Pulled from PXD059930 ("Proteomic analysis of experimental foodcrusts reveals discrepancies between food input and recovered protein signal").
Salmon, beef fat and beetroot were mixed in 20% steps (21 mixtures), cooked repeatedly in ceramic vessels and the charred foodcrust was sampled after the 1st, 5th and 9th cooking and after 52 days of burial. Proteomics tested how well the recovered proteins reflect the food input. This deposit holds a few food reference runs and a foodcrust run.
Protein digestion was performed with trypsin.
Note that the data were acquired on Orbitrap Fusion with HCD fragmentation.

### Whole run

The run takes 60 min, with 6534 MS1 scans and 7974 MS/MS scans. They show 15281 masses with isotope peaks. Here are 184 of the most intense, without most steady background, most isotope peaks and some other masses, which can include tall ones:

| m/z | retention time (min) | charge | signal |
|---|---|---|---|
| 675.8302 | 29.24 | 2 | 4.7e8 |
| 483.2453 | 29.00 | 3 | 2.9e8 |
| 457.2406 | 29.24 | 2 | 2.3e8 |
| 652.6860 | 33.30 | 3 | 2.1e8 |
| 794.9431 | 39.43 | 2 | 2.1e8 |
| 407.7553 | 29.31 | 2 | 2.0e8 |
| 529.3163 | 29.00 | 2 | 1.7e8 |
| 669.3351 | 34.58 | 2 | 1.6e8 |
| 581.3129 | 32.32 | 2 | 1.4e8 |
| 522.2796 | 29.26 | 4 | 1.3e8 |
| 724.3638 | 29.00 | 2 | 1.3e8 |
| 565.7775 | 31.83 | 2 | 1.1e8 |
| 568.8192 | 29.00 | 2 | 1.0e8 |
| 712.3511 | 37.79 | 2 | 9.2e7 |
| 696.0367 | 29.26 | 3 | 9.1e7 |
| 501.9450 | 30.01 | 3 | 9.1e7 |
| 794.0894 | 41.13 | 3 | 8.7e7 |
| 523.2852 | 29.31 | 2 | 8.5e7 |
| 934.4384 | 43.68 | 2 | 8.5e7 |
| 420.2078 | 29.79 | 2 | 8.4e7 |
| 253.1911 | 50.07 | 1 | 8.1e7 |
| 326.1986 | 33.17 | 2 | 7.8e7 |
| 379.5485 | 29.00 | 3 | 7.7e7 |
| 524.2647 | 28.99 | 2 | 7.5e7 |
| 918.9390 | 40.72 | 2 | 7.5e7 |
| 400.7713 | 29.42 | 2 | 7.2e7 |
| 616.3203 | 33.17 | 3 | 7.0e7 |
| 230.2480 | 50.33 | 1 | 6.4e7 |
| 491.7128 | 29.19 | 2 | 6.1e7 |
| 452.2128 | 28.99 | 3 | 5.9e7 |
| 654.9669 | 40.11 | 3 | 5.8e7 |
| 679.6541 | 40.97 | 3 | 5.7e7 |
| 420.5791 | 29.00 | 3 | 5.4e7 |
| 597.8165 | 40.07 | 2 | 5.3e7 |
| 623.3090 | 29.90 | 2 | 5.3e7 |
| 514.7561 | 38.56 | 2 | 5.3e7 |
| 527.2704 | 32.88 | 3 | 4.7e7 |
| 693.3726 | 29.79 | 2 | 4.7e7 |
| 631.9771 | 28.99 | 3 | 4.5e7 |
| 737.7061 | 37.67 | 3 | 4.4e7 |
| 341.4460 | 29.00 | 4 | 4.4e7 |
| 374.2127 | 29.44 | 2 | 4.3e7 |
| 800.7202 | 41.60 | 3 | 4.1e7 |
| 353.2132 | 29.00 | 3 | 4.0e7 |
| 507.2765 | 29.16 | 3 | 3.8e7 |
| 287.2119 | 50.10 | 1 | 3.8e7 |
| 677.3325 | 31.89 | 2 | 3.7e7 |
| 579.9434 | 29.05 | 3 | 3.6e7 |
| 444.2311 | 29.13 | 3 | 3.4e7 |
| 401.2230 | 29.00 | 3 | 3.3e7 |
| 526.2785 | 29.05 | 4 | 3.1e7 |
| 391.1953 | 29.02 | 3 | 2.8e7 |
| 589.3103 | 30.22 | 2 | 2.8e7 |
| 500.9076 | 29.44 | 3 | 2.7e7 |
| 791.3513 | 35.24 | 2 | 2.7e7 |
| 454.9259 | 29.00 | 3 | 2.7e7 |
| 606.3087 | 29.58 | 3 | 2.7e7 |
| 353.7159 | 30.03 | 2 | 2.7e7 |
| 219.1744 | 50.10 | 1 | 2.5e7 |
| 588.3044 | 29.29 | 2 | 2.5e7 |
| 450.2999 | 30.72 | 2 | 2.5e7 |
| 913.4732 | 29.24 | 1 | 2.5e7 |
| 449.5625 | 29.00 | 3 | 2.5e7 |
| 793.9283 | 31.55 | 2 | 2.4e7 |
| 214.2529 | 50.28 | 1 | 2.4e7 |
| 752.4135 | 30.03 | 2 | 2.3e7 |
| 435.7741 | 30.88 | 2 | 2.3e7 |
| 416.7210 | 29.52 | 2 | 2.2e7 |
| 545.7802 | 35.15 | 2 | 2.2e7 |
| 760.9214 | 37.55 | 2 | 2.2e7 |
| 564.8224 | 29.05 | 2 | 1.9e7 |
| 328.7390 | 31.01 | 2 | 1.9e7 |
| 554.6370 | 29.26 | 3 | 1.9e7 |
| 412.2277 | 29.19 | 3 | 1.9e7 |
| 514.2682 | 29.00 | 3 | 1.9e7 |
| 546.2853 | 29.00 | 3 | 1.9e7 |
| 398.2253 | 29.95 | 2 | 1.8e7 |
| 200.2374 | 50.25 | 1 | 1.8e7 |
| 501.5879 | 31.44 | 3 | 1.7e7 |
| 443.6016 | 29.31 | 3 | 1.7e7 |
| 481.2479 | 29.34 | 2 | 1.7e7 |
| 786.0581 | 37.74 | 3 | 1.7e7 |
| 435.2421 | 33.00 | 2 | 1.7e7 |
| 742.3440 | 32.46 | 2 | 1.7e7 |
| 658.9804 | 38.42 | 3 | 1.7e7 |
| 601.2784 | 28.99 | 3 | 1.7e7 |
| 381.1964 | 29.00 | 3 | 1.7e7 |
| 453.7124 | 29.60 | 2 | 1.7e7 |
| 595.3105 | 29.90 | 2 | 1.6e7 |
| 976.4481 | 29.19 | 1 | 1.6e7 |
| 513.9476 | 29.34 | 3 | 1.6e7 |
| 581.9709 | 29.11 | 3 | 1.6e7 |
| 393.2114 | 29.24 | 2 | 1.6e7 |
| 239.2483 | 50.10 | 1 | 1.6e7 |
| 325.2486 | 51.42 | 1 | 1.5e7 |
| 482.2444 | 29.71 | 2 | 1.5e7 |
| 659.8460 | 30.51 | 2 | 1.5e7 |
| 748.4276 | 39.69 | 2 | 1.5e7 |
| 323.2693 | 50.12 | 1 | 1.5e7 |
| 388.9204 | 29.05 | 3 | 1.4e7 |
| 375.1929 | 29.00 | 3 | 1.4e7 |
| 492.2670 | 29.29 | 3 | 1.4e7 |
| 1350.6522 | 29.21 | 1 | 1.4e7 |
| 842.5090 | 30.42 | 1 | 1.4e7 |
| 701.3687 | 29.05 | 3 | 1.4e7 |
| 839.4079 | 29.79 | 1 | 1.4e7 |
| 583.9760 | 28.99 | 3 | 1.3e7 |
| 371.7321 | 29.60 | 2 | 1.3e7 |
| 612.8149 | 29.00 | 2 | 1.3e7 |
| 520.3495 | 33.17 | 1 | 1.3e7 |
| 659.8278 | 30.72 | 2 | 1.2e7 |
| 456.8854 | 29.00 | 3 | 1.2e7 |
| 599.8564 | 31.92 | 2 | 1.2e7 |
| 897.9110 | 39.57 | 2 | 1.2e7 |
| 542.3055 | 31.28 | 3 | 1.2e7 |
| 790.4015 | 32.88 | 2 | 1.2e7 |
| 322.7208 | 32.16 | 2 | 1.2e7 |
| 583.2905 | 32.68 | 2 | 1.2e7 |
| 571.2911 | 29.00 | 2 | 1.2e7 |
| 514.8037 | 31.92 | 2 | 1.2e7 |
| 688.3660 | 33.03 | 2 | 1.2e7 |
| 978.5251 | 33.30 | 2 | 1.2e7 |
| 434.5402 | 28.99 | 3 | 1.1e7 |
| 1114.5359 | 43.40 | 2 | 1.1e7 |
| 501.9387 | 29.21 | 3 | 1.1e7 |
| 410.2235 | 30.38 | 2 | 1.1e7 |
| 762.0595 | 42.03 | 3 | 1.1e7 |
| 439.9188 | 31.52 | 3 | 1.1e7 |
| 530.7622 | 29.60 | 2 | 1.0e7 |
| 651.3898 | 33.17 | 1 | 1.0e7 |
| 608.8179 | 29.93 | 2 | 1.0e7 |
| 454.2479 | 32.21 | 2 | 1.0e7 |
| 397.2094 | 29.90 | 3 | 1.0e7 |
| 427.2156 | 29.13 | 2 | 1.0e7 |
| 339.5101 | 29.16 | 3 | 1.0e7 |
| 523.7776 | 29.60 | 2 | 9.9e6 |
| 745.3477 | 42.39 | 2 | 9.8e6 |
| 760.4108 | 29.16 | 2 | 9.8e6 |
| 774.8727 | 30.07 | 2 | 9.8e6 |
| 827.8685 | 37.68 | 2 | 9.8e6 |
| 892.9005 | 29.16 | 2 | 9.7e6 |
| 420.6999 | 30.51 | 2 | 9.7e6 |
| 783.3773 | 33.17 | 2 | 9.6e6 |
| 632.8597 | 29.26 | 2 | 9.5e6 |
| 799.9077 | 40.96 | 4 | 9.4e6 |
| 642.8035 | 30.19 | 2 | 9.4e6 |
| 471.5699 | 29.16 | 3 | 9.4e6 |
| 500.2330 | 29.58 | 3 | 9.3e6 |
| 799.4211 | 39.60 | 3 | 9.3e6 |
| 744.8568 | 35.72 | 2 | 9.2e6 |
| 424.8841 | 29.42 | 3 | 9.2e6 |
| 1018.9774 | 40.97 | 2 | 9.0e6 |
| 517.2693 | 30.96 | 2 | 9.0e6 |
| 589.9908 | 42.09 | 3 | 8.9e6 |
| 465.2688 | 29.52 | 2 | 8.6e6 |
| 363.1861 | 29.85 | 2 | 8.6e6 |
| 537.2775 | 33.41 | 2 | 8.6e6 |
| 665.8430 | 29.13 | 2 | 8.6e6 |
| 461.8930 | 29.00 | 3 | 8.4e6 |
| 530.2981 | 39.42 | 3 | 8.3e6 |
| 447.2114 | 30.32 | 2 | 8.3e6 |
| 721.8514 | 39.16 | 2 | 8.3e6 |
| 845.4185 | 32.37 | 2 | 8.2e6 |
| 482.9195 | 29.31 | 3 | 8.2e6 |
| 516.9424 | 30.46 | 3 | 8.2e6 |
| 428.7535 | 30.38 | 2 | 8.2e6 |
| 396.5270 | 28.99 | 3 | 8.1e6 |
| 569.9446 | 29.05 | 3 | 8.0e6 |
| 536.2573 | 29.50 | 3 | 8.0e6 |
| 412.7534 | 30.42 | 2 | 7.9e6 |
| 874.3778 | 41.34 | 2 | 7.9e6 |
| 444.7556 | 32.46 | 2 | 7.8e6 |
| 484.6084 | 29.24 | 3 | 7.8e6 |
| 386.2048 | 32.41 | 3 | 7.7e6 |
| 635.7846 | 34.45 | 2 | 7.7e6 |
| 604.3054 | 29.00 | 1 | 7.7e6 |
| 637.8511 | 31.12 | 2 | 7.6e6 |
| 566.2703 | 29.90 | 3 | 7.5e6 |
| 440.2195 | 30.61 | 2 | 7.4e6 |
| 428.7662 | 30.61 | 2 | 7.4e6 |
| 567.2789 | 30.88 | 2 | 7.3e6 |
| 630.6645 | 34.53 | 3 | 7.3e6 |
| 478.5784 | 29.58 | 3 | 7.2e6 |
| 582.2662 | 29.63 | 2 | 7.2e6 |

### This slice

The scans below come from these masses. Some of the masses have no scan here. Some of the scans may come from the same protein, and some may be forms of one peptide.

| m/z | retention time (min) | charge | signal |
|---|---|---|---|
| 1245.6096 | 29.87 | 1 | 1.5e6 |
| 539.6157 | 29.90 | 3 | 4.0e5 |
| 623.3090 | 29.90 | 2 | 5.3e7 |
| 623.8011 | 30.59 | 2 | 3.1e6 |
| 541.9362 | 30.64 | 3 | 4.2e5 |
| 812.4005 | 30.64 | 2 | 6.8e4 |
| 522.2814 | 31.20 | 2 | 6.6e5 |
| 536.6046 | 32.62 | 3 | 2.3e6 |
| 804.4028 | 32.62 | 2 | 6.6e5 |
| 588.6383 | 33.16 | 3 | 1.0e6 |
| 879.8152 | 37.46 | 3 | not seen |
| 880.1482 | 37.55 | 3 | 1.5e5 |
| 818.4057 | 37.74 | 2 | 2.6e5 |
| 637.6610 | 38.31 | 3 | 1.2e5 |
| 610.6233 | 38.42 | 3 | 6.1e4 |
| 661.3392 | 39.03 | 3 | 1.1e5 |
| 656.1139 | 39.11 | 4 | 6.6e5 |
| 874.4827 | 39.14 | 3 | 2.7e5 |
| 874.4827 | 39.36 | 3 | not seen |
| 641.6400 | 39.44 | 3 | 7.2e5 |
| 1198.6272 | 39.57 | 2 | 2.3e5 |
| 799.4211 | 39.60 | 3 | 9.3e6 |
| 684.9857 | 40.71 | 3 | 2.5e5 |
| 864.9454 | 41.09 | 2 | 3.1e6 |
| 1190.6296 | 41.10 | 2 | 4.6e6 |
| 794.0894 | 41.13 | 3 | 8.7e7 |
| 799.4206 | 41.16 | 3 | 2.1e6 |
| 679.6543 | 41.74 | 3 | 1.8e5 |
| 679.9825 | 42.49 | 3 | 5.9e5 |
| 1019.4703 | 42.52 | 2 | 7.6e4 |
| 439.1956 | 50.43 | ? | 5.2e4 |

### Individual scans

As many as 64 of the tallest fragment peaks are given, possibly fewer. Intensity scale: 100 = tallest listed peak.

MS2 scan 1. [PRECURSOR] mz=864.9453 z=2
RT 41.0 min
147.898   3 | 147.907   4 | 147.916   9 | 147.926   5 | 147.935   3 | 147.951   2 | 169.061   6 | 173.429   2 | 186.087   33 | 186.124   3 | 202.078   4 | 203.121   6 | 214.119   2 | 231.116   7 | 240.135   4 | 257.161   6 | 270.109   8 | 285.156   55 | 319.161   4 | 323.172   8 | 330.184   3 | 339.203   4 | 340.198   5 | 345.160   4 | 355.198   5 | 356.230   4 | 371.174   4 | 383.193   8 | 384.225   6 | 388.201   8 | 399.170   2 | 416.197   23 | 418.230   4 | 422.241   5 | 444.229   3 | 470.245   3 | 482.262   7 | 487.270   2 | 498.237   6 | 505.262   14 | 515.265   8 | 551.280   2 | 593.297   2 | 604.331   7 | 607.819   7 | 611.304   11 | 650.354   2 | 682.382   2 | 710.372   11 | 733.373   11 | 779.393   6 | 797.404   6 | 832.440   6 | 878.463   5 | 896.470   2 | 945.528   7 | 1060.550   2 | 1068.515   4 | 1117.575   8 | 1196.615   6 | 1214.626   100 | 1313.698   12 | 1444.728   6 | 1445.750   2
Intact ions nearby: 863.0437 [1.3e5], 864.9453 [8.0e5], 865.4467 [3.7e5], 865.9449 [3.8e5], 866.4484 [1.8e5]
Fragment ions: 169.061 (b2-NH3), 186.087 (b2), 186.124 (internal NV-CO), 203.121 (internal VM-CO), 214.119 (internal NV), 231.116 (internal VM), 257.161 (a3), 270.109 (internal PGD), 285.156 (b3), 319.161 (y3), 330.184 (internal VMV), 345.160 (internal NVM), 383.193 (internal PGDI), 388.201 (a4), 399.170 (b4-NH3), 416.197 (b4), 418.230 (y4), 444.229 (internal NVMV), 482.262 (internal PGDIV), 487.270 (a5), 498.237 (b5-NH3), 505.262 (y5), 515.265 (b5), 604.331 (y6), 607.819 (y12++), 611.304 (internal PGDIVE), 733.373 (y7), 832.440 (y8), 945.528 (y9), 1060.550 (y10), 1117.575 (y11), 1196.615 (y12-H2O), 1214.626 (y12), 1313.698 (y13), 1444.728 (y14)
Ranked matches:
#1 ANVMVPGDIVEVSVGDK 99%
From: Calcium-transporting ATPase (atp2a1l, A0A1S3NFL1, Salmo salar)

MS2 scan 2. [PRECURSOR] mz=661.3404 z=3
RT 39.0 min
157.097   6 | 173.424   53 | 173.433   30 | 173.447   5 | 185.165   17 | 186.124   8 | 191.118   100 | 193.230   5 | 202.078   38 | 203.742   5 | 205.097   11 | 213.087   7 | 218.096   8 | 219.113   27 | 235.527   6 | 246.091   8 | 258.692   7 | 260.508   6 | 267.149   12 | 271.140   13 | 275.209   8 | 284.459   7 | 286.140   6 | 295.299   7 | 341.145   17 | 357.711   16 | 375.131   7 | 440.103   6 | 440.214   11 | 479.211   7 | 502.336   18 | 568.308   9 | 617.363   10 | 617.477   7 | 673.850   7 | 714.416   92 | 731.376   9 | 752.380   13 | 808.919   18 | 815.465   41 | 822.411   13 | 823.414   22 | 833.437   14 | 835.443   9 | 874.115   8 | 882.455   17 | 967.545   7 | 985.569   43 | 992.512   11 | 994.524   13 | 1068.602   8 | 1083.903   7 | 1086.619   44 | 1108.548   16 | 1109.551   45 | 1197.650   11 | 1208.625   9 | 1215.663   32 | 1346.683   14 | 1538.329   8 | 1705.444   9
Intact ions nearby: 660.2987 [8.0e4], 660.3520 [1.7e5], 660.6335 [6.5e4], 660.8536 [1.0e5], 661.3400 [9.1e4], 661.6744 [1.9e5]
Fragment ions: 157.097 (internal GV), 191.118 (a2), 205.097 (internal FG), 213.087 (internal PD), 218.096 (internal NM-CO), 219.113 (b2), 246.091 (internal NM), 271.140 (internal GVN), 275.209 (y2), 341.145 (internal PDQ), 357.711 (y6++), 375.131 (internal NME), 440.214 (internal PDQV), 502.336 (y4), 568.308 (internal PDQVK), 617.363 (y5), 673.850 (y12++), 714.416 (y6), 808.919 (y15++), 815.465 (y7), 882.455 (y16++), 985.569 (y9), 1068.602 (y10-H2O), 1086.619 (y10), 1197.650 (y11-H2O), 1215.663 (y11)
Ranked matches:
#1 AFFGVNMETGLTPDQVKK 99%
From: Calcium-transporting ATPase (atp2a1l, A0A1S3NFL1, Salmo salar)

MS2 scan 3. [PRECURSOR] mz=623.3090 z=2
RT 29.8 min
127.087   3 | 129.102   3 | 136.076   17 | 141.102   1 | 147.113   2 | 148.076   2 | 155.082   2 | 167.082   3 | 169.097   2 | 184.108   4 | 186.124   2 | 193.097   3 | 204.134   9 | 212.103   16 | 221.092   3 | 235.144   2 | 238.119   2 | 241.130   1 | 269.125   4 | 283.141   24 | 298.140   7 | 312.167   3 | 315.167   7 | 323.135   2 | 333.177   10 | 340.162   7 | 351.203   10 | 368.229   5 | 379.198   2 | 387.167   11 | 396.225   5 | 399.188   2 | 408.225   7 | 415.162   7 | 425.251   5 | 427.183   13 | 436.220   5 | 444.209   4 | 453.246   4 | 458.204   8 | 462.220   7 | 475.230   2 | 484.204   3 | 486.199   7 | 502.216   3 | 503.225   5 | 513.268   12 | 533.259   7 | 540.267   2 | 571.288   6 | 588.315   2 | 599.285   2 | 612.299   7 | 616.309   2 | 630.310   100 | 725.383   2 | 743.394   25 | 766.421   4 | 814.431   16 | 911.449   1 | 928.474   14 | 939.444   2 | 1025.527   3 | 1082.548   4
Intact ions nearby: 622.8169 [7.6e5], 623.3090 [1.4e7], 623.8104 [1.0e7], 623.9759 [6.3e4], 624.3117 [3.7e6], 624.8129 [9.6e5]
Fragment ions: 127.087 (internal GP-CO), 129.102 (y1-H2O), 136.076 (Y immonium), 141.102 (internal PA-CO), 147.113 (y1), 155.082 (internal GP), 169.097 (internal PA), 184.108 (internal PN-CO), 186.124 (y2-H2O), 193.097 (a2), 204.134 (y2), 212.103 (internal PN), 221.092 (b2), 269.125 (internal GPN), 283.141 (internal PNA), 298.140 (internal PAE), 315.167 (y3-H2O), 333.177 (y3), 340.162 (internal GPNA), 396.225 (internal PNAL), 415.162 (b4-NH3), 427.183 (internal PAEE), 444.209 (y4-H2O), 462.220 (y4), 475.230 (a5), 484.204 (internal PAEEG), 486.199 (b5-NH3), 503.225 (b5), 513.268 (y10++), 533.259 (y5), 588.315 (a6), 599.285 (b6-NH3), 612.299 (y6-H2O), 616.309 (b6), 630.310 (y6), 725.383 (y7-H2O), 743.394 (y7), 814.431 (y8), 911.449 (y9-NH3), 928.474 (y9), 1025.527 (y10), 1082.548 (y11)
Ranked matches:
#1 YGPNALPAEEGK 99%
From: Calcium-transporting ATPase (atp2a1l, A0A1S3NFL1, Salmo salar)

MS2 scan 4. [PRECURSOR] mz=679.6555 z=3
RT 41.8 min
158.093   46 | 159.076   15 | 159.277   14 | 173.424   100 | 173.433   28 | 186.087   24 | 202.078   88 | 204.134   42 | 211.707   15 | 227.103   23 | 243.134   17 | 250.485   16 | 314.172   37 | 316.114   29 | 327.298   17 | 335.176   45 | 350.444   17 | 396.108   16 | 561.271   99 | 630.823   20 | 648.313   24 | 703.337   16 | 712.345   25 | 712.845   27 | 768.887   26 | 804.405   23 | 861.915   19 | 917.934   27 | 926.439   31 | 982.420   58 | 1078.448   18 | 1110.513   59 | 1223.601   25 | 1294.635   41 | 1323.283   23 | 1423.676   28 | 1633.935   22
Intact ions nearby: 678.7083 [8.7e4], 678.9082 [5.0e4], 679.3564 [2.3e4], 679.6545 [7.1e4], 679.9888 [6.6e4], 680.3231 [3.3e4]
Fragment ions: 158.093 (a2), 186.087 (b2), 204.134 (y2), 227.103 (internal EP), 243.134 (internal IE), 314.172 (internal AIE), 316.114 (internal AED), 335.176 (y3), 561.271 (y5), 703.337 (y12-H2O++), 712.345 (y12++), 712.845 (y12++ M+1), 768.887 (y13++), 804.405 (y14++), 861.915 (y15++), 917.934 (y16-NH3++), 926.439 (y16++), 982.420 (y8), 1110.513 (y9), 1223.601 (y10), 1294.635 (y11), 1423.676 (y12)
Ranked matches:
#1 NAEDAIEALKEYEPEMGK 99%
From: Calcium-transporting ATPase (atp2a1l, A0A1S3NFL1, Salmo salar)

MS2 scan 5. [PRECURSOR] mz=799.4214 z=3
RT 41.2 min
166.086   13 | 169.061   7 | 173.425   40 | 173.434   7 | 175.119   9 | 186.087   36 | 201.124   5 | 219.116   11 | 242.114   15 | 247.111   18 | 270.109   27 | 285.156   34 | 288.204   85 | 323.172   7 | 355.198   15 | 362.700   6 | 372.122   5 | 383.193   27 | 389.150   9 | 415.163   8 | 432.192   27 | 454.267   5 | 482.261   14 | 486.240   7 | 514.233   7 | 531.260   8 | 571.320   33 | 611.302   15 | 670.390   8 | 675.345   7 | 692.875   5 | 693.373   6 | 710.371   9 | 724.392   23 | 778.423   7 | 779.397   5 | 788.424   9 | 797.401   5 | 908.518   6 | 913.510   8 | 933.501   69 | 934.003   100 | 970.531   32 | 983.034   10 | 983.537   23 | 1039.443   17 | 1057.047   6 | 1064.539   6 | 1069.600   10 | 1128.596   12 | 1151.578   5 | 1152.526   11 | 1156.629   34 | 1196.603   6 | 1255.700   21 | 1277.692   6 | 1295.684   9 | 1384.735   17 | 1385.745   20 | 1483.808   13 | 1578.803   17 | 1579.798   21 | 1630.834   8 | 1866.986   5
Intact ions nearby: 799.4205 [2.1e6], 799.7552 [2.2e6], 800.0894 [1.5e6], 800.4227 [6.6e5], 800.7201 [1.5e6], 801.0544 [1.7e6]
Fragment ions: 169.061 (b2-NH3), 175.119 (y1), 186.087 (b2), 219.116 (internal VM[+15.9949]-CO), 247.111 (internal VM[+15.9949]), 270.109 (internal PGD), 285.156 (b3), 288.204 (y2), 383.193 (internal PGDI), 415.163 (b4-NH3), 432.192 (b4), 482.261 (internal PGDIV), 514.233 (b5-NH3), 531.260 (b5), 571.320 (y5), 611.302 (internal PGDIVE), 670.390 (y6), 692.875 (y13++), 693.373 (y13++ M+1), 913.510 (y8), 933.501 (y18++), 934.003 (y18++ M+1), 970.531 (y9), 983.034 (y19++), 1069.600 (y10), 1156.629 (y11), 1255.700 (y12), 1384.735 (y13), 1385.745 (y13 M+1), 1483.808 (y14)
Ranked matches:
#1 ANVM[+15.9949]VPGDIVEVSVGDKVPADIR 99%
From: Calcium-transporting ATPase (atp2a1l, A0A1S3NFL1, Salmo salar)
Another precursor seems to contribute: TTGIVLDSGDGVTHNVPIYEGYALPHAIMR [z=4] - 724.392 (y6), 908.518 (y8), 1128.596 (y10), 1630.834 (y14)

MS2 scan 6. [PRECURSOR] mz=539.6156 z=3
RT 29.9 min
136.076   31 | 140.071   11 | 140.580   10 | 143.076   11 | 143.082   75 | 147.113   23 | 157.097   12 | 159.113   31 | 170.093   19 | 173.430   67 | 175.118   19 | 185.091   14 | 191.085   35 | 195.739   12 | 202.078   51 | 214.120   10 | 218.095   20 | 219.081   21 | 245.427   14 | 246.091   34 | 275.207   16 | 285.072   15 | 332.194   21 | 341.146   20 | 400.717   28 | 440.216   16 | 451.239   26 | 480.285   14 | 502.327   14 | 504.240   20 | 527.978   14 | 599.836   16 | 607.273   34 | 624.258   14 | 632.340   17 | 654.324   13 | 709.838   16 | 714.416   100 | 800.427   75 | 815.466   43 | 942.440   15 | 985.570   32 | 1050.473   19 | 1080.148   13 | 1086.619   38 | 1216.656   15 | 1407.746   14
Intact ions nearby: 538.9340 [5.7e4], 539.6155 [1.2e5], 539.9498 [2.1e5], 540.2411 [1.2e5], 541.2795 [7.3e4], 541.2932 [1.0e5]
Relative to scan 2, the neutral mass is about 365.17 Da lighter. The peaks in common include that scan's y2, y4, y6, y7, y9 and y10.
Fragment ions: 147.113 (y1), 157.097 (b2), 275.207 (y2), 341.146 (internal PDQ), 440.216 (internal PDQV), 502.327 (y4), 714.416 (y6), 815.466 (y7), 985.570 (y9), 1086.619 (y10)
Ranked matches:
#1 GVNMETGLTPDQVKK 99%
From: Calcium-transporting ATPase (atp2a1l, A0A1S3NFL1, Salmo salar)

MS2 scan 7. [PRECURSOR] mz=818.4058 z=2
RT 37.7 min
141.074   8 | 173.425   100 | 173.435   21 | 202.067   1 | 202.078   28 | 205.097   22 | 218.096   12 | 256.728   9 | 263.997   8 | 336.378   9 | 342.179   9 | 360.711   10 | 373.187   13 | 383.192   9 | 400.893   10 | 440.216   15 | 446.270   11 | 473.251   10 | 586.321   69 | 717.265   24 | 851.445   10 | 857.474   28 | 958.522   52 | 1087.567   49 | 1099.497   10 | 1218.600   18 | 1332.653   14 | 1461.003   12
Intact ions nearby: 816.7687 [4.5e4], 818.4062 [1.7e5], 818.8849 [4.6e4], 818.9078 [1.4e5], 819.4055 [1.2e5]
Fragment ions: 205.097 (b2), 440.216 (internal PDQV), 586.321 (y5), 857.474 (y8), 958.522 (y9), 1087.567 (y10), 1218.600 (y11), 1332.653 (y12)
Ranked matches:
#1 FGVNMETGLTPDQVK 99%
From: Calcium-transporting ATPase (atp2a1l, A0A1S3NFL1, Salmo salar)

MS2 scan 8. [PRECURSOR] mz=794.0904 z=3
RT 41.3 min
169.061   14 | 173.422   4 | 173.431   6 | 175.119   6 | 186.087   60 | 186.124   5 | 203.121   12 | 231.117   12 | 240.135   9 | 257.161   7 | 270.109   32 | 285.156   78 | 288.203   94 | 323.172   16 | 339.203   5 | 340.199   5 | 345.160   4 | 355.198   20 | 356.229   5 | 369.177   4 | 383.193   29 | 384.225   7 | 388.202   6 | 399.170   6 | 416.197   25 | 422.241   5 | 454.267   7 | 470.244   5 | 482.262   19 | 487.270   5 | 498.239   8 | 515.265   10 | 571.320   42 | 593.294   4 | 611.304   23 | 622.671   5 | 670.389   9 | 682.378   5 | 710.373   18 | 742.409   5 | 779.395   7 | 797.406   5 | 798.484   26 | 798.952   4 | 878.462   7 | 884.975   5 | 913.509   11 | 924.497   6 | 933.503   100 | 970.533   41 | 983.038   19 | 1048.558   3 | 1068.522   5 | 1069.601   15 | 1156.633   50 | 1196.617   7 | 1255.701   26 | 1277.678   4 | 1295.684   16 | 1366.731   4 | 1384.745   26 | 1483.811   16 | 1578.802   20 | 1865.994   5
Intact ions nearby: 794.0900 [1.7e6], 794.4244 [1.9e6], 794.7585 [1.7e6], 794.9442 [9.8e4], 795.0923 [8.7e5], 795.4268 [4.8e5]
Compared with scan 5, this peptide measures about 15.99 Da lighter. The peaks in common include that scan's y9, y10, y11, y12, y13, y14, y18++ and y19++. Moved by the same mass: that scan's b4 to 416.197, b5 to 515.265.
Fragment ions: 169.061 (b2-NH3), 175.119 (y1), 186.087 (b2), 203.121 (internal VM-CO), 231.117 (internal VM), 257.161 (a3), 270.109 (internal PGD), 285.156 (b3), 288.203 (y2), 345.160 (internal NVM), 369.177 (internal VPGD), 383.193 (internal PGDI), 388.202 (a4), 399.170 (b4-NH3), 416.197 (b4), 482.262 (internal PGDIV), 487.270 (a5), 498.239 (b5-NH3), 515.265 (b5), 571.320 (y5), 611.304 (internal PGDIVE), 670.389 (y6), 742.409 (y14++), 798.484 (y7), 798.952 (y15++), 884.975 (y17++), 913.509 (y8), 924.497 (y18-H2O++), 933.503 (y18++), 970.533 (y9), 983.038 (y19++), 1048.558 (y20++), 1069.601 (y10), 1156.633 (y11), 1255.701 (y12), 1366.731 (y13-H2O), 1384.745 (y13), 1483.811 (y14), 1865.994 (y18)
Ranked matches:
#1 ANVMVPGDIVEVSVGDKVPADIR 99%
From: Calcium-transporting ATPase (atp2a1l, A0A1S3NFL1, Salmo salar)

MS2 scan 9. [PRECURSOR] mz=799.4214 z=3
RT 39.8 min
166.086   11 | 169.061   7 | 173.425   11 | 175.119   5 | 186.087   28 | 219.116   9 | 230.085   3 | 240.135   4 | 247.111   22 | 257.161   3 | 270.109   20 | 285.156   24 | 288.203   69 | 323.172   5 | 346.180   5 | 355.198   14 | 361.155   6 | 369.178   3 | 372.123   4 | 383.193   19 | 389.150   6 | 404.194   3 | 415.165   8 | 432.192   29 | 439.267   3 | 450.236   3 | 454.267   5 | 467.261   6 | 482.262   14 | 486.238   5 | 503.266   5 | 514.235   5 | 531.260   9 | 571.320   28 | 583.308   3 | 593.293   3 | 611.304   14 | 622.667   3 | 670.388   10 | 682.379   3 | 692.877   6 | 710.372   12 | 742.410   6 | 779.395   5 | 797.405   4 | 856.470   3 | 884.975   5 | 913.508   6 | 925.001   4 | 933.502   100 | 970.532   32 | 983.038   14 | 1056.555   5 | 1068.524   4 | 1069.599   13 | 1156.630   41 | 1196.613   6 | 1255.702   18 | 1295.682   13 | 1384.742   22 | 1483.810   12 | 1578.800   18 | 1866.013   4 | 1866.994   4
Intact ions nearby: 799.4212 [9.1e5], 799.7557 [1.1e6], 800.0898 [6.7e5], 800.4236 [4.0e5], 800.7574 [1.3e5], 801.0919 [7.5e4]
The same precursor as scan 5. Recurring here: scan 5's y10, y11, y12, y13, y13++, y14, y18++ and y19++.
Fragment ions: 169.061 (b2-NH3), 175.119 (y1), 186.087 (b2), 219.116 (internal VM[+15.9949]-CO), 247.111 (internal VM[+15.9949]), 257.161 (a3), 270.109 (internal PGD), 285.156 (b3), 288.203 (y2), 346.180 (internal VM[+15.9949]V), 361.155 (internal NVM[+15.9949]), 369.178 (internal VPGD), 383.193 (internal PGDI), 404.194 (a4), 415.165 (b4-NH3), 432.192 (b4), 467.261 (b5-CH4SO), 482.262 (internal PGDIV), 503.266 (a5), 514.235 (b5-NH3), 531.260 (b5), 571.320 (y5), 611.304 (internal PGDIVE), 670.388 (y6), 692.877 (y13++), 742.410 (y14++), 856.470 (y16++), 884.975 (y17++), 913.508 (y8), 933.502 (y18++), 970.532 (y9), 983.038 (y19++), 1056.555 (y20++), 1069.599 (y10), 1156.630 (y11), 1255.702 (y12), 1384.742 (y13), 1483.810 (y14), 1866.013 (y18)
Ranked matches:
#1 ANVM[+15.9949]VPGDIVEVSVGDKVPADIR 99%
From: Calcium-transporting ATPase (atp2a1l, A0A1S3NFL1, Salmo salar)

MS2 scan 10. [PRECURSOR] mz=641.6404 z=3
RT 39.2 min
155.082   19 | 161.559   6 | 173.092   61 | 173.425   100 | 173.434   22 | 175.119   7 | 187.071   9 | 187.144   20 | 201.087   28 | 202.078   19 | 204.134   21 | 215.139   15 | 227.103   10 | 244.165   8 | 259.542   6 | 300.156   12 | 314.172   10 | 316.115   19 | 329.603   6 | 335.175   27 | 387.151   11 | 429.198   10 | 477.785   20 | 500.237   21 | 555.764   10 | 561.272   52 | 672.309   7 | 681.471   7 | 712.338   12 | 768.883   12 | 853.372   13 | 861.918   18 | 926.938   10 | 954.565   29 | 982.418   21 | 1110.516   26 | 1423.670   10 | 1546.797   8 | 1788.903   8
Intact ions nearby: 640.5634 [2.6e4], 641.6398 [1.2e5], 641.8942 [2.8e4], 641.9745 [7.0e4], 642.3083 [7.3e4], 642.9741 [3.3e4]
Relative to scan 4, this peptide measures about 114.05 Da lighter. Recurring here: that scan's y3, y5, y8, y9, y12, y12++, y13++ and y15++.
Fragment ions: 173.092 (a2), 187.071 (internal DA), 201.087 (b2), 204.134 (y2), 227.103 (internal EP), 300.156 (internal DAI), 314.172 (internal AIE), 316.115 (b3), 335.175 (y3), 387.151 (b4), 429.198 (internal EDAI), 500.237 (b5), 555.764 (y9++), 561.272 (y5), 672.309 (y6-H2O), 712.338 (y12++), 768.883 (y13++), 853.372 (y7), 861.918 (y15++), 982.418 (y8), 1110.516 (y9), 1423.670 (y12)
Ranked matches:
#1 AEDAIEALKEYEPEMGK 99%
From: Calcium-transporting ATPase (atp2a1l, A0A1S3NFL1, Salmo salar)

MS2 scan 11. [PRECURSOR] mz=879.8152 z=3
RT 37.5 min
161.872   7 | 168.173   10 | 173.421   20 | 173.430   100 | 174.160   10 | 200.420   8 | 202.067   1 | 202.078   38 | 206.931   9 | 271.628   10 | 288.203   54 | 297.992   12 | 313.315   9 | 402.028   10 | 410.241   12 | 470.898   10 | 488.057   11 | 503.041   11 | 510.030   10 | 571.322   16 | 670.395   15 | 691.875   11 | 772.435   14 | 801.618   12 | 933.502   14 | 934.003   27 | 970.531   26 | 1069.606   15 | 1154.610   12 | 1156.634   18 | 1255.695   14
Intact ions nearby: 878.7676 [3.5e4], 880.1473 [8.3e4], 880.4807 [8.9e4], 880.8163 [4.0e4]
Against scan 5, the neutral mass is about 241.18 Da heavier. The peaks in common include scan 5's y2, y5, y6, y9, y10, y11, y12 and y18++. Moved by the same mass: scan 5's b5 to 772.435 (b7 here).
Fragment ions: 288.203 (y2), 410.241 (b4-NH3), 571.322 (y5), 670.395 (y6), 691.875 (b13++), 772.435 (b7), 933.502 (y18++), 934.003 (y18++ M+1), 970.531 (y9), 1069.606 (y10), 1154.610 (b11), 1156.634 (y11), 1255.695 (y12)
Ranked matches:
#1 IKANVM[+15.9949]VPGDIVEVSVGDKVPADIR 90%
From: Calcium-transporting ATPase (atp2a1l, A0A1S3NFL1, Salmo salar)

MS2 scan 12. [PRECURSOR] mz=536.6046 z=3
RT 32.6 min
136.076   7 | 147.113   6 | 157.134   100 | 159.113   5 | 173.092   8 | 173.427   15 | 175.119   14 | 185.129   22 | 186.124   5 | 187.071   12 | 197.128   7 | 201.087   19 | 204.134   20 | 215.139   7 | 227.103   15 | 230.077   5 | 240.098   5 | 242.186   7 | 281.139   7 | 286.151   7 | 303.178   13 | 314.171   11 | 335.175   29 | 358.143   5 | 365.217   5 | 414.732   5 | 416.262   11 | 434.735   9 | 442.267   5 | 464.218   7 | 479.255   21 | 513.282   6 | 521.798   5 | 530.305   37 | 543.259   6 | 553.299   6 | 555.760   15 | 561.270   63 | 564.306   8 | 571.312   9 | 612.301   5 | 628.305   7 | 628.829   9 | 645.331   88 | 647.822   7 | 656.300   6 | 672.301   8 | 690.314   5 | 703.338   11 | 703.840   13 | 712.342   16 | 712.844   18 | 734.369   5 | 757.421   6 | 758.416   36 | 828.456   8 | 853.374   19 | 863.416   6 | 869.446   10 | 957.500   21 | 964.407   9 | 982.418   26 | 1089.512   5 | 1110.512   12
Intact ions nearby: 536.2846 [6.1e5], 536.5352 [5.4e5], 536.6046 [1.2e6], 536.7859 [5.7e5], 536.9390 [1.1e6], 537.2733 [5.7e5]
Relative to scan 10, the neutral mass is about 315.11 Da lighter. Recurring here: that scan's y2, y3, y5, y7, y8, y9, y9++ and y12++. Moved by the same mass: that scan's b5 to 185.129 (b2 here).
Fragment ions: 136.076 (Y immonium), 147.113 (y1), 157.134 (a2), 173.092 (internal EA-CO), 185.129 (b2), 186.124 (y2-H2O), 201.087 (internal EA), 204.134 (y2), 227.103 (internal EP), 242.186 (internal LK), 281.139 (y5++), 314.171 (b3), 335.175 (y3), 358.143 (internal PEM), 442.267 (internal EALK), 464.218 (y4), 543.259 (y5-H2O), 555.760 (y9++), 561.270 (y5), 612.301 (y10++), 647.822 (y11++), 672.301 (y6-H2O), 690.314 (y6), 703.338 (y12-H2O++), 703.840 (y12-H2O++ M+1), 712.342 (y12++), 712.844 (y12++ M+1), 853.374 (y7), 964.407 (y8-H2O), 982.418 (y8), 1110.512 (y9)
Ranked matches:
#1 AIEALKEYEPEMGK 99%
From: Calcium-transporting ATPase (atp2a1l, A0A1S3NFL1, Salmo salar)

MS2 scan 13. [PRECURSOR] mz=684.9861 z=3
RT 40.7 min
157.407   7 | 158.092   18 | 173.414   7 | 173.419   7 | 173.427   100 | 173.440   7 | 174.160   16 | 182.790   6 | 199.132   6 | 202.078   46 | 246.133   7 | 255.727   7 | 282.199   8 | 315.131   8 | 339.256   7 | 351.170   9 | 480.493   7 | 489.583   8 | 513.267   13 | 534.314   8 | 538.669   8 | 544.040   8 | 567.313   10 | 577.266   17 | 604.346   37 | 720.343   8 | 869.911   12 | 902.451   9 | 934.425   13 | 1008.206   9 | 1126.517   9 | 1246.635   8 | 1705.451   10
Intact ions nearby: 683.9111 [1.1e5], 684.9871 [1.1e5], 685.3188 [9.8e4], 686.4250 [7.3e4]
Compared with scan 4, this peptide measures about 15.99 Da heavier. Moved by the same mass, divided by the ion's charge: that scan's y3 to 351.170, y5 to 577.266, y9 to 1126.517, y12++ to 720.343, y15++ to 869.911.
Fragment ions: 158.092 (a2), 315.131 (b3), 351.170 (y3), 513.267 (y5-CH4SO), 577.266 (y5), 720.343 (y12++), 869.911 (y15++), 934.425 (y16++), 1126.517 (y9), 1246.635 (y11-CH4SO)
Ranked matches:
#1 NAEDAIEALKEYEPEM[+15.9949]GK 90%
From: Calcium-transporting ATPase (atp2a1l, A0A1S3NFL1, Salmo salar)

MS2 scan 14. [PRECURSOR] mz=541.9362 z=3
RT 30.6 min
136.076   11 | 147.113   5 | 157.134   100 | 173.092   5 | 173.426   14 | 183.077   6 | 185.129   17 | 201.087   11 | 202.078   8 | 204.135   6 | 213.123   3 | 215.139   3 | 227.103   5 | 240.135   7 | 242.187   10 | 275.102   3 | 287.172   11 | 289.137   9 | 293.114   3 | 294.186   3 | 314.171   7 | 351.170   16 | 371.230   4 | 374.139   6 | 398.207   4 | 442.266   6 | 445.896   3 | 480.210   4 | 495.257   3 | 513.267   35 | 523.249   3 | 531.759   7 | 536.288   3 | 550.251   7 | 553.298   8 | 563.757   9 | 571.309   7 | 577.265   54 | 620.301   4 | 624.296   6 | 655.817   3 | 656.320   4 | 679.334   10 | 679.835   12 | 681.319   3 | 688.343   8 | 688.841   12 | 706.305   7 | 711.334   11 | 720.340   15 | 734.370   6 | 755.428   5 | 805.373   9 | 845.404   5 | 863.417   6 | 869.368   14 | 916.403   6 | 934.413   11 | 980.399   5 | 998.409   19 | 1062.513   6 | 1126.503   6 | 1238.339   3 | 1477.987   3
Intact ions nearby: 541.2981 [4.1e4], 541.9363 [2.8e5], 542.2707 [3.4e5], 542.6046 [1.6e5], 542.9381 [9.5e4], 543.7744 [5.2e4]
Against scan 12, the neutral mass is about 15.99 Da heavier. Shared peaks include that scan's b2, b3, y1 and y2. Shifted by that mass, divided by the ion's charge: that scan's y3 to 351.170, y4 to 480.210, y5 to 577.265, y5++ to 289.137, y6 to 706.305.
Fragment ions: 136.076 (Y immonium), 147.113 (y1), 157.134 (a2), 173.092 (internal EA-CO), 183.077 (internal EA-H2O), 185.129 (b2), 201.087 (internal EA), 204.135 (y2), 227.103 (internal EP), 242.187 (internal LK), 275.102 (internal EY-H2O), 287.172 (y3-CH4SO), 289.137 (y5++), 293.114 (internal EY), 314.171 (b3), 351.170 (y3), 371.230 (internal LKE), 374.139 (internal PEM[+15.9949]), 442.266 (internal EALK), 480.210 (y4), 513.267 (y5-CH4SO), 531.759 (y9-CH4SO++), 550.251 (internal KEYE), 563.757 (y9++), 577.265 (y5), 620.301 (y10++), 655.817 (y11++), 656.320 (y11++ M+1), 688.343 (y12-CH4SO++), 688.841 (y12-CH4SO++ M+1), 706.305 (y6), 711.334 (y12-H2O++), 720.340 (y12++), 755.428 (b7), 805.373 (y7-CH4SO), 869.368 (y7), 934.413 (y8-CH4SO), 980.399 (y8-H2O), 998.409 (y8), 1062.513 (y9-CH4SO), 1126.503 (y9)
Ranked matches:
#1 AIEALKEYEPEM[+15.9949]GK 99%
From: Calcium-transporting ATPase (atp2a1l, A0A1S3NFL1, Salmo salar)

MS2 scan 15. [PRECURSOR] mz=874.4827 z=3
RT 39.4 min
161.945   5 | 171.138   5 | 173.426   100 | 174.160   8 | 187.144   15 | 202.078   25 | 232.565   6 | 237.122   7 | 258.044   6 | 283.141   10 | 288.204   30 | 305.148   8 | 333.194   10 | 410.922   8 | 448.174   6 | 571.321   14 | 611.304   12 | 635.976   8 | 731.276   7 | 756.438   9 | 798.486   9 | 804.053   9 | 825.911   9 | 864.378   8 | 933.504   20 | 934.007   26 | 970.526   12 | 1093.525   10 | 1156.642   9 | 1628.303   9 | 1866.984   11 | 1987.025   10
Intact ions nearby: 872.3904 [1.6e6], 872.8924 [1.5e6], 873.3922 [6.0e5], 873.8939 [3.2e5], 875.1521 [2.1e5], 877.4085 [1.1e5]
Against scan 11, the neutral mass is about 16.00 Da lighter. Recurring here: that scan's y2, y5, y9, y11 and y18++. Shifted by that mass: scan 11's b7 to 756.438.
Fragment ions: 288.204 (y2), 571.321 (y5), 611.304 (internal PGDIVE), 756.438 (b7), 798.486 (y7), 933.504 (y18++), 934.007 (y18++ M+1), 970.526 (y9), 1156.642 (y11)
Ranked matches:
#1 IKANVMVPGDIVEVSVGDKVPADIR 90%
From: Calcium-transporting ATPase (atp2a1l, A0A1S3NFL1, Salmo salar)

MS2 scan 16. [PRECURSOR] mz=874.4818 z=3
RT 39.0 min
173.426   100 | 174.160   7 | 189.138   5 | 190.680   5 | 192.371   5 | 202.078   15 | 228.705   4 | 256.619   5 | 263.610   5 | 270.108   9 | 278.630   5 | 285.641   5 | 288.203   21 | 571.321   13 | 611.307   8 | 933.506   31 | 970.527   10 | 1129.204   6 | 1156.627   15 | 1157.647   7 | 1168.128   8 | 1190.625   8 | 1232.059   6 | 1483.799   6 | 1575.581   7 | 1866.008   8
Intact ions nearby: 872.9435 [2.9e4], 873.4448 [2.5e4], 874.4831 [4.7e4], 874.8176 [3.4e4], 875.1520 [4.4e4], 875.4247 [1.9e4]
Same precursor as scan 15 and at about the same time. The peaks in common include that scan's y2, y5, y9, y11 and y18++.
Fragment ions: 270.108 (internal PGD), 288.203 (y2), 571.321 (y5), 933.506 (y18++), 970.527 (y9), 1156.627 (y11), 1190.625 (y23++), 1483.799 (y14), 1866.008 (y18)
Ranked matches:
#1 IKANVMVPGDIVEVSVGDKVPADIR 90%
From: Calcium-transporting ATPase (atp2a1l, A0A1S3NFL1, Salmo salar)

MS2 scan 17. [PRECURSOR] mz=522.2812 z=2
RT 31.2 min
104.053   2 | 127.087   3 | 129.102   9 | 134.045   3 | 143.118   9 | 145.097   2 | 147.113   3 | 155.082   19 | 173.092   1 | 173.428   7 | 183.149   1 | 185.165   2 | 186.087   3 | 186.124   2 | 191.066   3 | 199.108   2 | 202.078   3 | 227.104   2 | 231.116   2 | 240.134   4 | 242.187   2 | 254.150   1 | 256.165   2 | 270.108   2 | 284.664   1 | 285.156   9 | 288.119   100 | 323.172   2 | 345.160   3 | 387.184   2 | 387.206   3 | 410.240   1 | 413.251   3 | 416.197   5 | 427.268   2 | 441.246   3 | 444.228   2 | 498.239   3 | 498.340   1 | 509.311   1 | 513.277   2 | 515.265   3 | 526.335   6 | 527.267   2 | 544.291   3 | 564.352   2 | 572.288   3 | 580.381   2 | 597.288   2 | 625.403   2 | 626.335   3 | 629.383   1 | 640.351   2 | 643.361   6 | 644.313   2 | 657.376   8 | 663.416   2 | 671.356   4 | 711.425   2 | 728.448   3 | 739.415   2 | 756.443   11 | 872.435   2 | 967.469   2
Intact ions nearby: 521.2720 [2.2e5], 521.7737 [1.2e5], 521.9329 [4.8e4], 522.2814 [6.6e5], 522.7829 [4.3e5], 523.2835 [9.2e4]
Fragment ions: 104.053 (M immonium), 127.087 (internal PG-CO), 134.045 (y1), 155.082 (internal PG), 186.087 (internal AN), 191.066 (y2), 231.116 (internal VM), 242.187 (b2), 254.150 (internal VPG), 270.108 (y3-H2O), 285.156 (internal ANV), 288.119 (y3), 345.160 (internal NVM), 387.184 (y4), 410.240 (b4-NH3), 413.251 (internal KANV), 416.197 (internal ANVM), 427.268 (b4), 444.228 (internal NVMV), 498.340 (a5), 509.311 (b5-NH3), 513.277 (precursor-H2O++), 526.335 (b5), 629.383 (a6), 640.351 (b6-NH3), 657.376 (b6), 728.448 (a7), 739.415 (b7-NH3), 756.443 (b7)
Ranked matches:
#1 IKANVMVPGD 99%
From: Calcium-transporting ATPase (atp2a1l, A0A1S3NFL1, Salmo salar)

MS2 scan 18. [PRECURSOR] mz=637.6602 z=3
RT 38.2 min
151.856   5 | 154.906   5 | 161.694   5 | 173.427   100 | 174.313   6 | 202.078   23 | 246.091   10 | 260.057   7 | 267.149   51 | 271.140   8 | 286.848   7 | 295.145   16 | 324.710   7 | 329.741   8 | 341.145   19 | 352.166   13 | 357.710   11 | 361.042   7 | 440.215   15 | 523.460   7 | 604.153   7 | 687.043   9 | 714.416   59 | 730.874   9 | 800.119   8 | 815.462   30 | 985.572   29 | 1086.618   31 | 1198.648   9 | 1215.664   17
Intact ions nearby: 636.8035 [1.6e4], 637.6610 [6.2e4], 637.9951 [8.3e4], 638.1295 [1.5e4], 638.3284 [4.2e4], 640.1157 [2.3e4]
Relative to scan 2, this peptide measures about 71.04 Da lighter. The peaks in common include that scan's y6, y6++, y7, y9, y10 and y11.
Fragment ions: 246.091 (internal NM), 267.149 (a2), 271.140 (internal GVN), 295.145 (b2), 341.145 (internal PDQ), 352.166 (b3), 357.710 (y6++), 440.215 (internal PDQV), 714.416 (y6), 730.874 (y13++), 815.462 (y7), 985.572 (y9), 1086.618 (y10), 1198.648 (y11-NH3), 1215.664 (y11)
Ranked matches:
#1 FFGVNMETGLTPDQVKK 99%
From: Calcium-transporting ATPase (atp2a1l, A0A1S3NFL1, Salmo salar)

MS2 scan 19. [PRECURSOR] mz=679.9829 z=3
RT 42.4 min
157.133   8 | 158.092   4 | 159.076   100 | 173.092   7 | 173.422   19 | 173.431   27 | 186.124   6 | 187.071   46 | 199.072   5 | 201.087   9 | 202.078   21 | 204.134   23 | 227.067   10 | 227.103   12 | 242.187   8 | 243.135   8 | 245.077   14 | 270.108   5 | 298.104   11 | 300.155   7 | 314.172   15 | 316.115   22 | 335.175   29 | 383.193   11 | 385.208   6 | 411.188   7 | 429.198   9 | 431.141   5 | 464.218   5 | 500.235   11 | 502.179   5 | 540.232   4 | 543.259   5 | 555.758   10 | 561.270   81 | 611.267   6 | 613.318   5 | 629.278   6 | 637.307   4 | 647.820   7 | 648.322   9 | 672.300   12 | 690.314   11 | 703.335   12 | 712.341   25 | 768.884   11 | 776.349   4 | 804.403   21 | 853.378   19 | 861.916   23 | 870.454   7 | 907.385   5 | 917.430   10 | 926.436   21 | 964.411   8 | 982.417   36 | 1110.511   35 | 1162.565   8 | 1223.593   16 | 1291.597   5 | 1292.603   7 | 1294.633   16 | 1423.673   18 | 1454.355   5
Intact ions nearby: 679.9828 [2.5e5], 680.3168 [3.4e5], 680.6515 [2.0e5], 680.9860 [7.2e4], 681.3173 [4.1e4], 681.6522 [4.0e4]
Against scan 4, the neutral mass is about 0.98 Da heavier. Recurring here: that scan's y10, y11, y12, y12++, y13++, y14++, y15++ and y16++. Shifted by that mass: that scan's b2 to 187.071.
Fragment ions: 159.076 (a2), 173.092 (internal AE-CO), 186.124 (y2-H2O), 187.071 (b2), 201.087 (internal AE), 204.134 (y2), 227.067 (internal ED-H2O), 227.103 (internal EP), 242.187 (internal LK), 243.135 (internal IE), 245.077 (internal ED), 298.104 (b3-H2O), 300.155 (internal DAI), 314.172 (internal AIE), 316.115 (b3), 335.175 (y3), 385.208 (internal AIEA), 429.198 (internal EDAI), 431.141 (b4), 464.218 (y4), 502.179 (b5), 543.259 (y5-H2O), 555.758 (y9++), 561.270 (y5), 647.820 (y11++), 648.322 (y11++ M+1), 672.300 (y6-H2O), 690.314 (y6), 703.335 (y12-H2O++), 712.341 (y12++), 768.884 (y13++), 804.403 (y14++), 853.378 (y7), 861.916 (y15++), 917.430 (y16-H2O++), 926.436 (y16++), 964.411 (y8-H2O), 982.417 (y8), 1110.511 (y9), 1223.593 (y10), 1294.633 (y11), 1423.673 (y12)
Ranked matches:
#1 N[+0.9840]AEDAIEALKEYEPEMGK 95%
From: Calcium-transporting ATPase (atp2a1l, A0A1S3NFL1, Salmo salar)

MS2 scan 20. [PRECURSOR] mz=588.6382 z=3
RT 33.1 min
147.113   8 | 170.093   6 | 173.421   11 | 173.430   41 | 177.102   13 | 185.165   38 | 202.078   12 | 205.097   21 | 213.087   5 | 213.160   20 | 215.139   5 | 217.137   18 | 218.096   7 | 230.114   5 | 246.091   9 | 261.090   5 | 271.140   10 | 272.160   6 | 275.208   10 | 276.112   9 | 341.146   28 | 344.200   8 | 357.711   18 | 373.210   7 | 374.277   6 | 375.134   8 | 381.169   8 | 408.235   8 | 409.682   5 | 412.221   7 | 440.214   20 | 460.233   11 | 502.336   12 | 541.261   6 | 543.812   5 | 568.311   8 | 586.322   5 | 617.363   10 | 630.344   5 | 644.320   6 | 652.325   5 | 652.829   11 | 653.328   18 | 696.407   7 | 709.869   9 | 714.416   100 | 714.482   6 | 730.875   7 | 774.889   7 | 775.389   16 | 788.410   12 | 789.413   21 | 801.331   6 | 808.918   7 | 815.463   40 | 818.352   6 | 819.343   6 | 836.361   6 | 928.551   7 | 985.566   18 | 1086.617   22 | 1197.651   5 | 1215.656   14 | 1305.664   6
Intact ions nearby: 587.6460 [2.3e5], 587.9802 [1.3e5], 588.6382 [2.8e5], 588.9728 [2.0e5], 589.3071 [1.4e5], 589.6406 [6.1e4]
Compared with scan 7, this peptide measures about 128.10 Da heavier. The peaks in common include that scan's b2. Shifted by that mass: that scan's y5 to 714.416 (y6 here), y8 to 985.566 (y9 here), y9 to 1086.617 (y10 here), y10 to 1215.656 (y11 here).
Fragment ions: 147.113 (y1), 177.102 (a2), 205.097 (b2), 213.087 (internal PD), 215.139 (internal LT), 218.096 (internal NM-CO), 246.091 (internal NM), 261.090 (internal ME), 271.140 (internal GVN), 272.160 (internal TGL), 275.208 (y2), 341.146 (internal PDQ), 357.711 (y6++), 373.210 (internal TGLT), 374.277 (y3), 375.134 (internal NME), 408.235 (y7++), 440.214 (internal PDQV), 502.336 (y4), 543.812 (y10++), 568.311 (internal PDQVK), 617.363 (y5), 696.407 (y6-H2O), 714.416 (y6), 730.875 (y13++), 808.918 (y15++), 815.463 (y7), 818.352 (b8-H2O), 819.343 (b8-NH3), 836.361 (b8), 928.551 (y8), 985.566 (y9), 1086.617 (y10), 1197.651 (y11-H2O), 1215.656 (y11)
Ranked matches:
#1 FGVNMETGLTPDQVKK 99%
From: Calcium-transporting ATPase (atp2a1l, A0A1S3NFL1, Salmo salar)

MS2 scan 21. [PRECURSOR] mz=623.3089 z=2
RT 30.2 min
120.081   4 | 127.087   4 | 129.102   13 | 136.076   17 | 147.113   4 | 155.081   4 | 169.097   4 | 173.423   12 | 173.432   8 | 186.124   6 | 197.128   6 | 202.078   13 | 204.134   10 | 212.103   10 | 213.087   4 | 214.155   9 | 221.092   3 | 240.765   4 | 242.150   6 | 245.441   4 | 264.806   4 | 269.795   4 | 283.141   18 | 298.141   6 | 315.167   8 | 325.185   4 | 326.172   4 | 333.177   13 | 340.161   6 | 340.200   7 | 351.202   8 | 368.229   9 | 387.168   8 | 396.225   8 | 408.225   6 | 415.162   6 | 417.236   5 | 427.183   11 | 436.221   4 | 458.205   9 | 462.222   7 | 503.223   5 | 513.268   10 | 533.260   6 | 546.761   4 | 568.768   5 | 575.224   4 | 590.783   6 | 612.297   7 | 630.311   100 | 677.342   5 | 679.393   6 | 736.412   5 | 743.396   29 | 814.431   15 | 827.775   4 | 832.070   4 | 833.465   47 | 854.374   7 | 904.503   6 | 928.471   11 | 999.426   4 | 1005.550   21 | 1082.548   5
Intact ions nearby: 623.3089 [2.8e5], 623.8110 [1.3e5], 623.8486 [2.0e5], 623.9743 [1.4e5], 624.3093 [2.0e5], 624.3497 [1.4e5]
The same precursor as scan 3 and at about the same time. The peaks in common include scan 3's y4, y5, y6, y7, y8, y9, y10++ and y11.
Fragment ions: 127.087 (internal GP-CO), 129.102 (y1-H2O), 136.076 (Y immonium), 147.113 (y1), 155.081 (internal GP), 169.097 (internal PA), 186.124 (y2-H2O), 204.134 (y2), 212.103 (internal PN), 221.092 (b2), 283.141 (internal PNA), 298.141 (internal PAE), 315.167 (y3-H2O), 333.177 (y3), 340.161 (internal GPNA), 396.225 (internal PNAL), 415.162 (b4-NH3), 427.183 (internal PAEE), 462.222 (y4), 503.223 (b5), 513.268 (y10++), 533.260 (y5), 612.297 (y6-H2O), 630.311 (y6), 743.396 (y7), 814.431 (y8), 928.471 (y9), 1082.548 (y11)
Ranked matches:
#1 YGPNALPAEEGK 99%
From: Calcium-transporting ATPase (atp2a1l, A0A1S3NFL1, Salmo salar)

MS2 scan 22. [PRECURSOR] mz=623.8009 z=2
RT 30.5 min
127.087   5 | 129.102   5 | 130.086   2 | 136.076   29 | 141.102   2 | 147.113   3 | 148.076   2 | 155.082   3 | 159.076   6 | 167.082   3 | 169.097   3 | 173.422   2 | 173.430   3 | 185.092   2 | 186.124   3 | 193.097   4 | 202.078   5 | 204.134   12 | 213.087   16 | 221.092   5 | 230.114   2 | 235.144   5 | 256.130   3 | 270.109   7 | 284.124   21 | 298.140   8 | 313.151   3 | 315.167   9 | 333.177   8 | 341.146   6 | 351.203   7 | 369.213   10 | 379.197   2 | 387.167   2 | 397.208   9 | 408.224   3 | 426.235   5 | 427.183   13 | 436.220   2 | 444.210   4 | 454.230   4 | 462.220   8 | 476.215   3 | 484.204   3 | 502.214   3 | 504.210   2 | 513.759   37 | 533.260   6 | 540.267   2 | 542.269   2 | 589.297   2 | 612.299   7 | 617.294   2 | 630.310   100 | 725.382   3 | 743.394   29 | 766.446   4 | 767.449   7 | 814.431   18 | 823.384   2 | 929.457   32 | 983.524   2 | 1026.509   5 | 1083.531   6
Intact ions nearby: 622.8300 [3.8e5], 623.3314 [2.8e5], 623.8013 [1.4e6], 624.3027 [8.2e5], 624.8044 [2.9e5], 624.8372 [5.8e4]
Compared with scan 3, this peptide measures about 0.98 Da heavier. The peaks in common include that scan's y1, y2, y3, y4, y5, y6, y7 and y8. Moved by the same mass, divided by the ion's charge: that scan's b5 to 504.210, b6 to 617.294, y9 to 929.457, y10 to 1026.509, y10++ to 513.759.
Fragment ions: 127.087 (internal GP-CO), 129.102 (y1-H2O), 130.086 (y1-NH3), 136.076 (Y immonium), 141.102 (internal PA-CO), 147.113 (y1), 155.082 (internal GP), 169.097 (internal PA), 185.092 (internal PN[+0.9840]-CO), 186.124 (y2-H2O), 193.097 (a2), 204.134 (y2), 213.087 (internal PN[+0.9840]), 221.092 (b2), 270.109 (internal GPN[+0.9840]), 284.124 (internal PN[+0.9840]A), 298.140 (internal PAE), 315.167 (y3-H2O), 333.177 (y3), 341.146 (internal GPN[+0.9840]A), 397.208 (internal PN[+0.9840]AL), 427.183 (internal PAEE), 444.210 (y4-H2O), 462.220 (y4), 476.215 (a5), 484.204 (internal PAEEG), 504.210 (b5), 513.759 (y10++), 533.260 (y5), 542.269 (y11++), 589.297 (a6), 612.299 (y6-H2O), 617.294 (b6), 630.310 (y6), 725.382 (y7-H2O), 743.394 (y7), 814.431 (y8), 929.457 (y9), 1026.509 (y10), 1083.531 (y11)
Ranked matches:
#1 YGPN[+0.9840]ALPAEEGK 99%
From: Calcium-transporting ATPase (atp2a1l, A0A1S3NFL1, Salmo salar)

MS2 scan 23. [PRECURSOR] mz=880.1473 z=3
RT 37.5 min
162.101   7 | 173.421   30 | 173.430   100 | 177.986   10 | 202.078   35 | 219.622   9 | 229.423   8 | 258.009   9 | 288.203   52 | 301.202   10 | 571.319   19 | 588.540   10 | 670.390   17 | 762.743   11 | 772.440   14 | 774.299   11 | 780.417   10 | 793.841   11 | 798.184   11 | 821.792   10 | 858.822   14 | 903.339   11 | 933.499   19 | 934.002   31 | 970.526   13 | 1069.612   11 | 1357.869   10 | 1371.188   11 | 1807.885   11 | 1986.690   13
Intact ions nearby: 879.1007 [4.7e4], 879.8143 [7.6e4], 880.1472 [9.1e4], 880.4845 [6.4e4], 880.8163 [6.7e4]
Fragment ions: 288.203 (y2), 571.319 (y5), 670.390 (y6), 772.440 (b7), 933.499 (y18++), 934.002 (y18++ M+1), 970.526 (y9), 1069.612 (y10)
Ranked matches:
#1 IKANVM[+15.9949]VPGDIVEVSVGDKVPADIR via the M+1 peak 90%
From: Calcium-transporting ATPase (atp2a1l, A0A1S3NFL1, Salmo salar)

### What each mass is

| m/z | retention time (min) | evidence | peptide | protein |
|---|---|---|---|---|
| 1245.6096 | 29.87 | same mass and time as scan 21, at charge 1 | YGPNALPAEEGK | atp2a1l |
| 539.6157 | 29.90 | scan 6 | GVNMETGLTPDQVKK | atp2a1l |
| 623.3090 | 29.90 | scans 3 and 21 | YGPNALPAEEGK | atp2a1l |
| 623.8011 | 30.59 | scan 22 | YGPN[+0.9840]ALPAEEGK | atp2a1l |
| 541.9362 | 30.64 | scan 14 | AIEALKEYEPEM[+15.9949]GK | atp2a1l |
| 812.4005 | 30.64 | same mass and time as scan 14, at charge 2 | AIEALKEYEPEM[+15.9949]GK | atp2a1l |
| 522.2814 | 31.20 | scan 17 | IKANVMVPGD | atp2a1l |
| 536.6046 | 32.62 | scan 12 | AIEALKEYEPEMGK | atp2a1l |
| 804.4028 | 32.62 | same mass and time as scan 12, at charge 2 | AIEALKEYEPEMGK | atp2a1l |
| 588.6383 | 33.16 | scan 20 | FGVNMETGLTPDQVKK | atp2a1l |
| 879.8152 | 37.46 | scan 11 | IKANVM[+15.9949]VPGDIVEVSVGDKVPADIR | atp2a1l |
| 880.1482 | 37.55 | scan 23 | IKANVM[+15.9949]VPGDIVEVSVGDKVPADIR via the M+1 peak | atp2a1l |
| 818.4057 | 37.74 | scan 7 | FGVNMETGLTPDQVK | atp2a1l |
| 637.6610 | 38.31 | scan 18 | FFGVNMETGLTPDQVKK | atp2a1l |
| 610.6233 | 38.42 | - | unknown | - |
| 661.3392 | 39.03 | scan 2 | AFFGVNMETGLTPDQVKK | atp2a1l |
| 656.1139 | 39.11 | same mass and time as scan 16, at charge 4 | IKANVMVPGDIVEVSVGDKVPADIR | atp2a1l |
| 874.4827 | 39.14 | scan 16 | IKANVMVPGDIVEVSVGDKVPADIR | atp2a1l |
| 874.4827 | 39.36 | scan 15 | IKANVMVPGDIVEVSVGDKVPADIR | atp2a1l |
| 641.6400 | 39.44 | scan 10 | AEDAIEALKEYEPEMGK | atp2a1l |
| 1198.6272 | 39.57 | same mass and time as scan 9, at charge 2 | ANVM[+15.9949]VPGDIVEVSVGDKVPADIR | atp2a1l |
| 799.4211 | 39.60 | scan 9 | ANVM[+15.9949]VPGDIVEVSVGDKVPADIR | atp2a1l |
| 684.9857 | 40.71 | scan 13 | NAEDAIEALKEYEPEM[+15.9949]GK | atp2a1l |
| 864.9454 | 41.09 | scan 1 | ANVMVPGDIVEVSVGDK | atp2a1l |
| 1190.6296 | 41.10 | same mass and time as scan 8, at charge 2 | ANVMVPGDIVEVSVGDKVPADIR | atp2a1l |
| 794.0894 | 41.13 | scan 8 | ANVMVPGDIVEVSVGDKVPADIR | atp2a1l |
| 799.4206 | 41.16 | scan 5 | ANVM[+15.9949]VPGDIVEVSVGDKVPADIR | atp2a1l |
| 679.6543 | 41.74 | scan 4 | NAEDAIEALKEYEPEMGK | atp2a1l |
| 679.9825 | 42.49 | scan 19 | N[+0.9840]AEDAIEALKEYEPEMGK | atp2a1l |
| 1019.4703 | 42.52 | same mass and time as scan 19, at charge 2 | N[+0.9840]AEDAIEALKEYEPEMGK | atp2a1l |
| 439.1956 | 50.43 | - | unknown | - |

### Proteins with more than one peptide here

- Scans 1, 2, 3, 4, 5, 6, 7, 8, 9, 10, 11, 12, 13, 14, 15, 16, 17, 18, 19, 20, 21, 22 and 23: 13 peptides of Calcium-transporting ATPase (atp2a1l, A0A1S3NFL1, Salmo salar). These scans cover residues 14-31, 36-47, 111-128 and 140-164 of its 993 residues.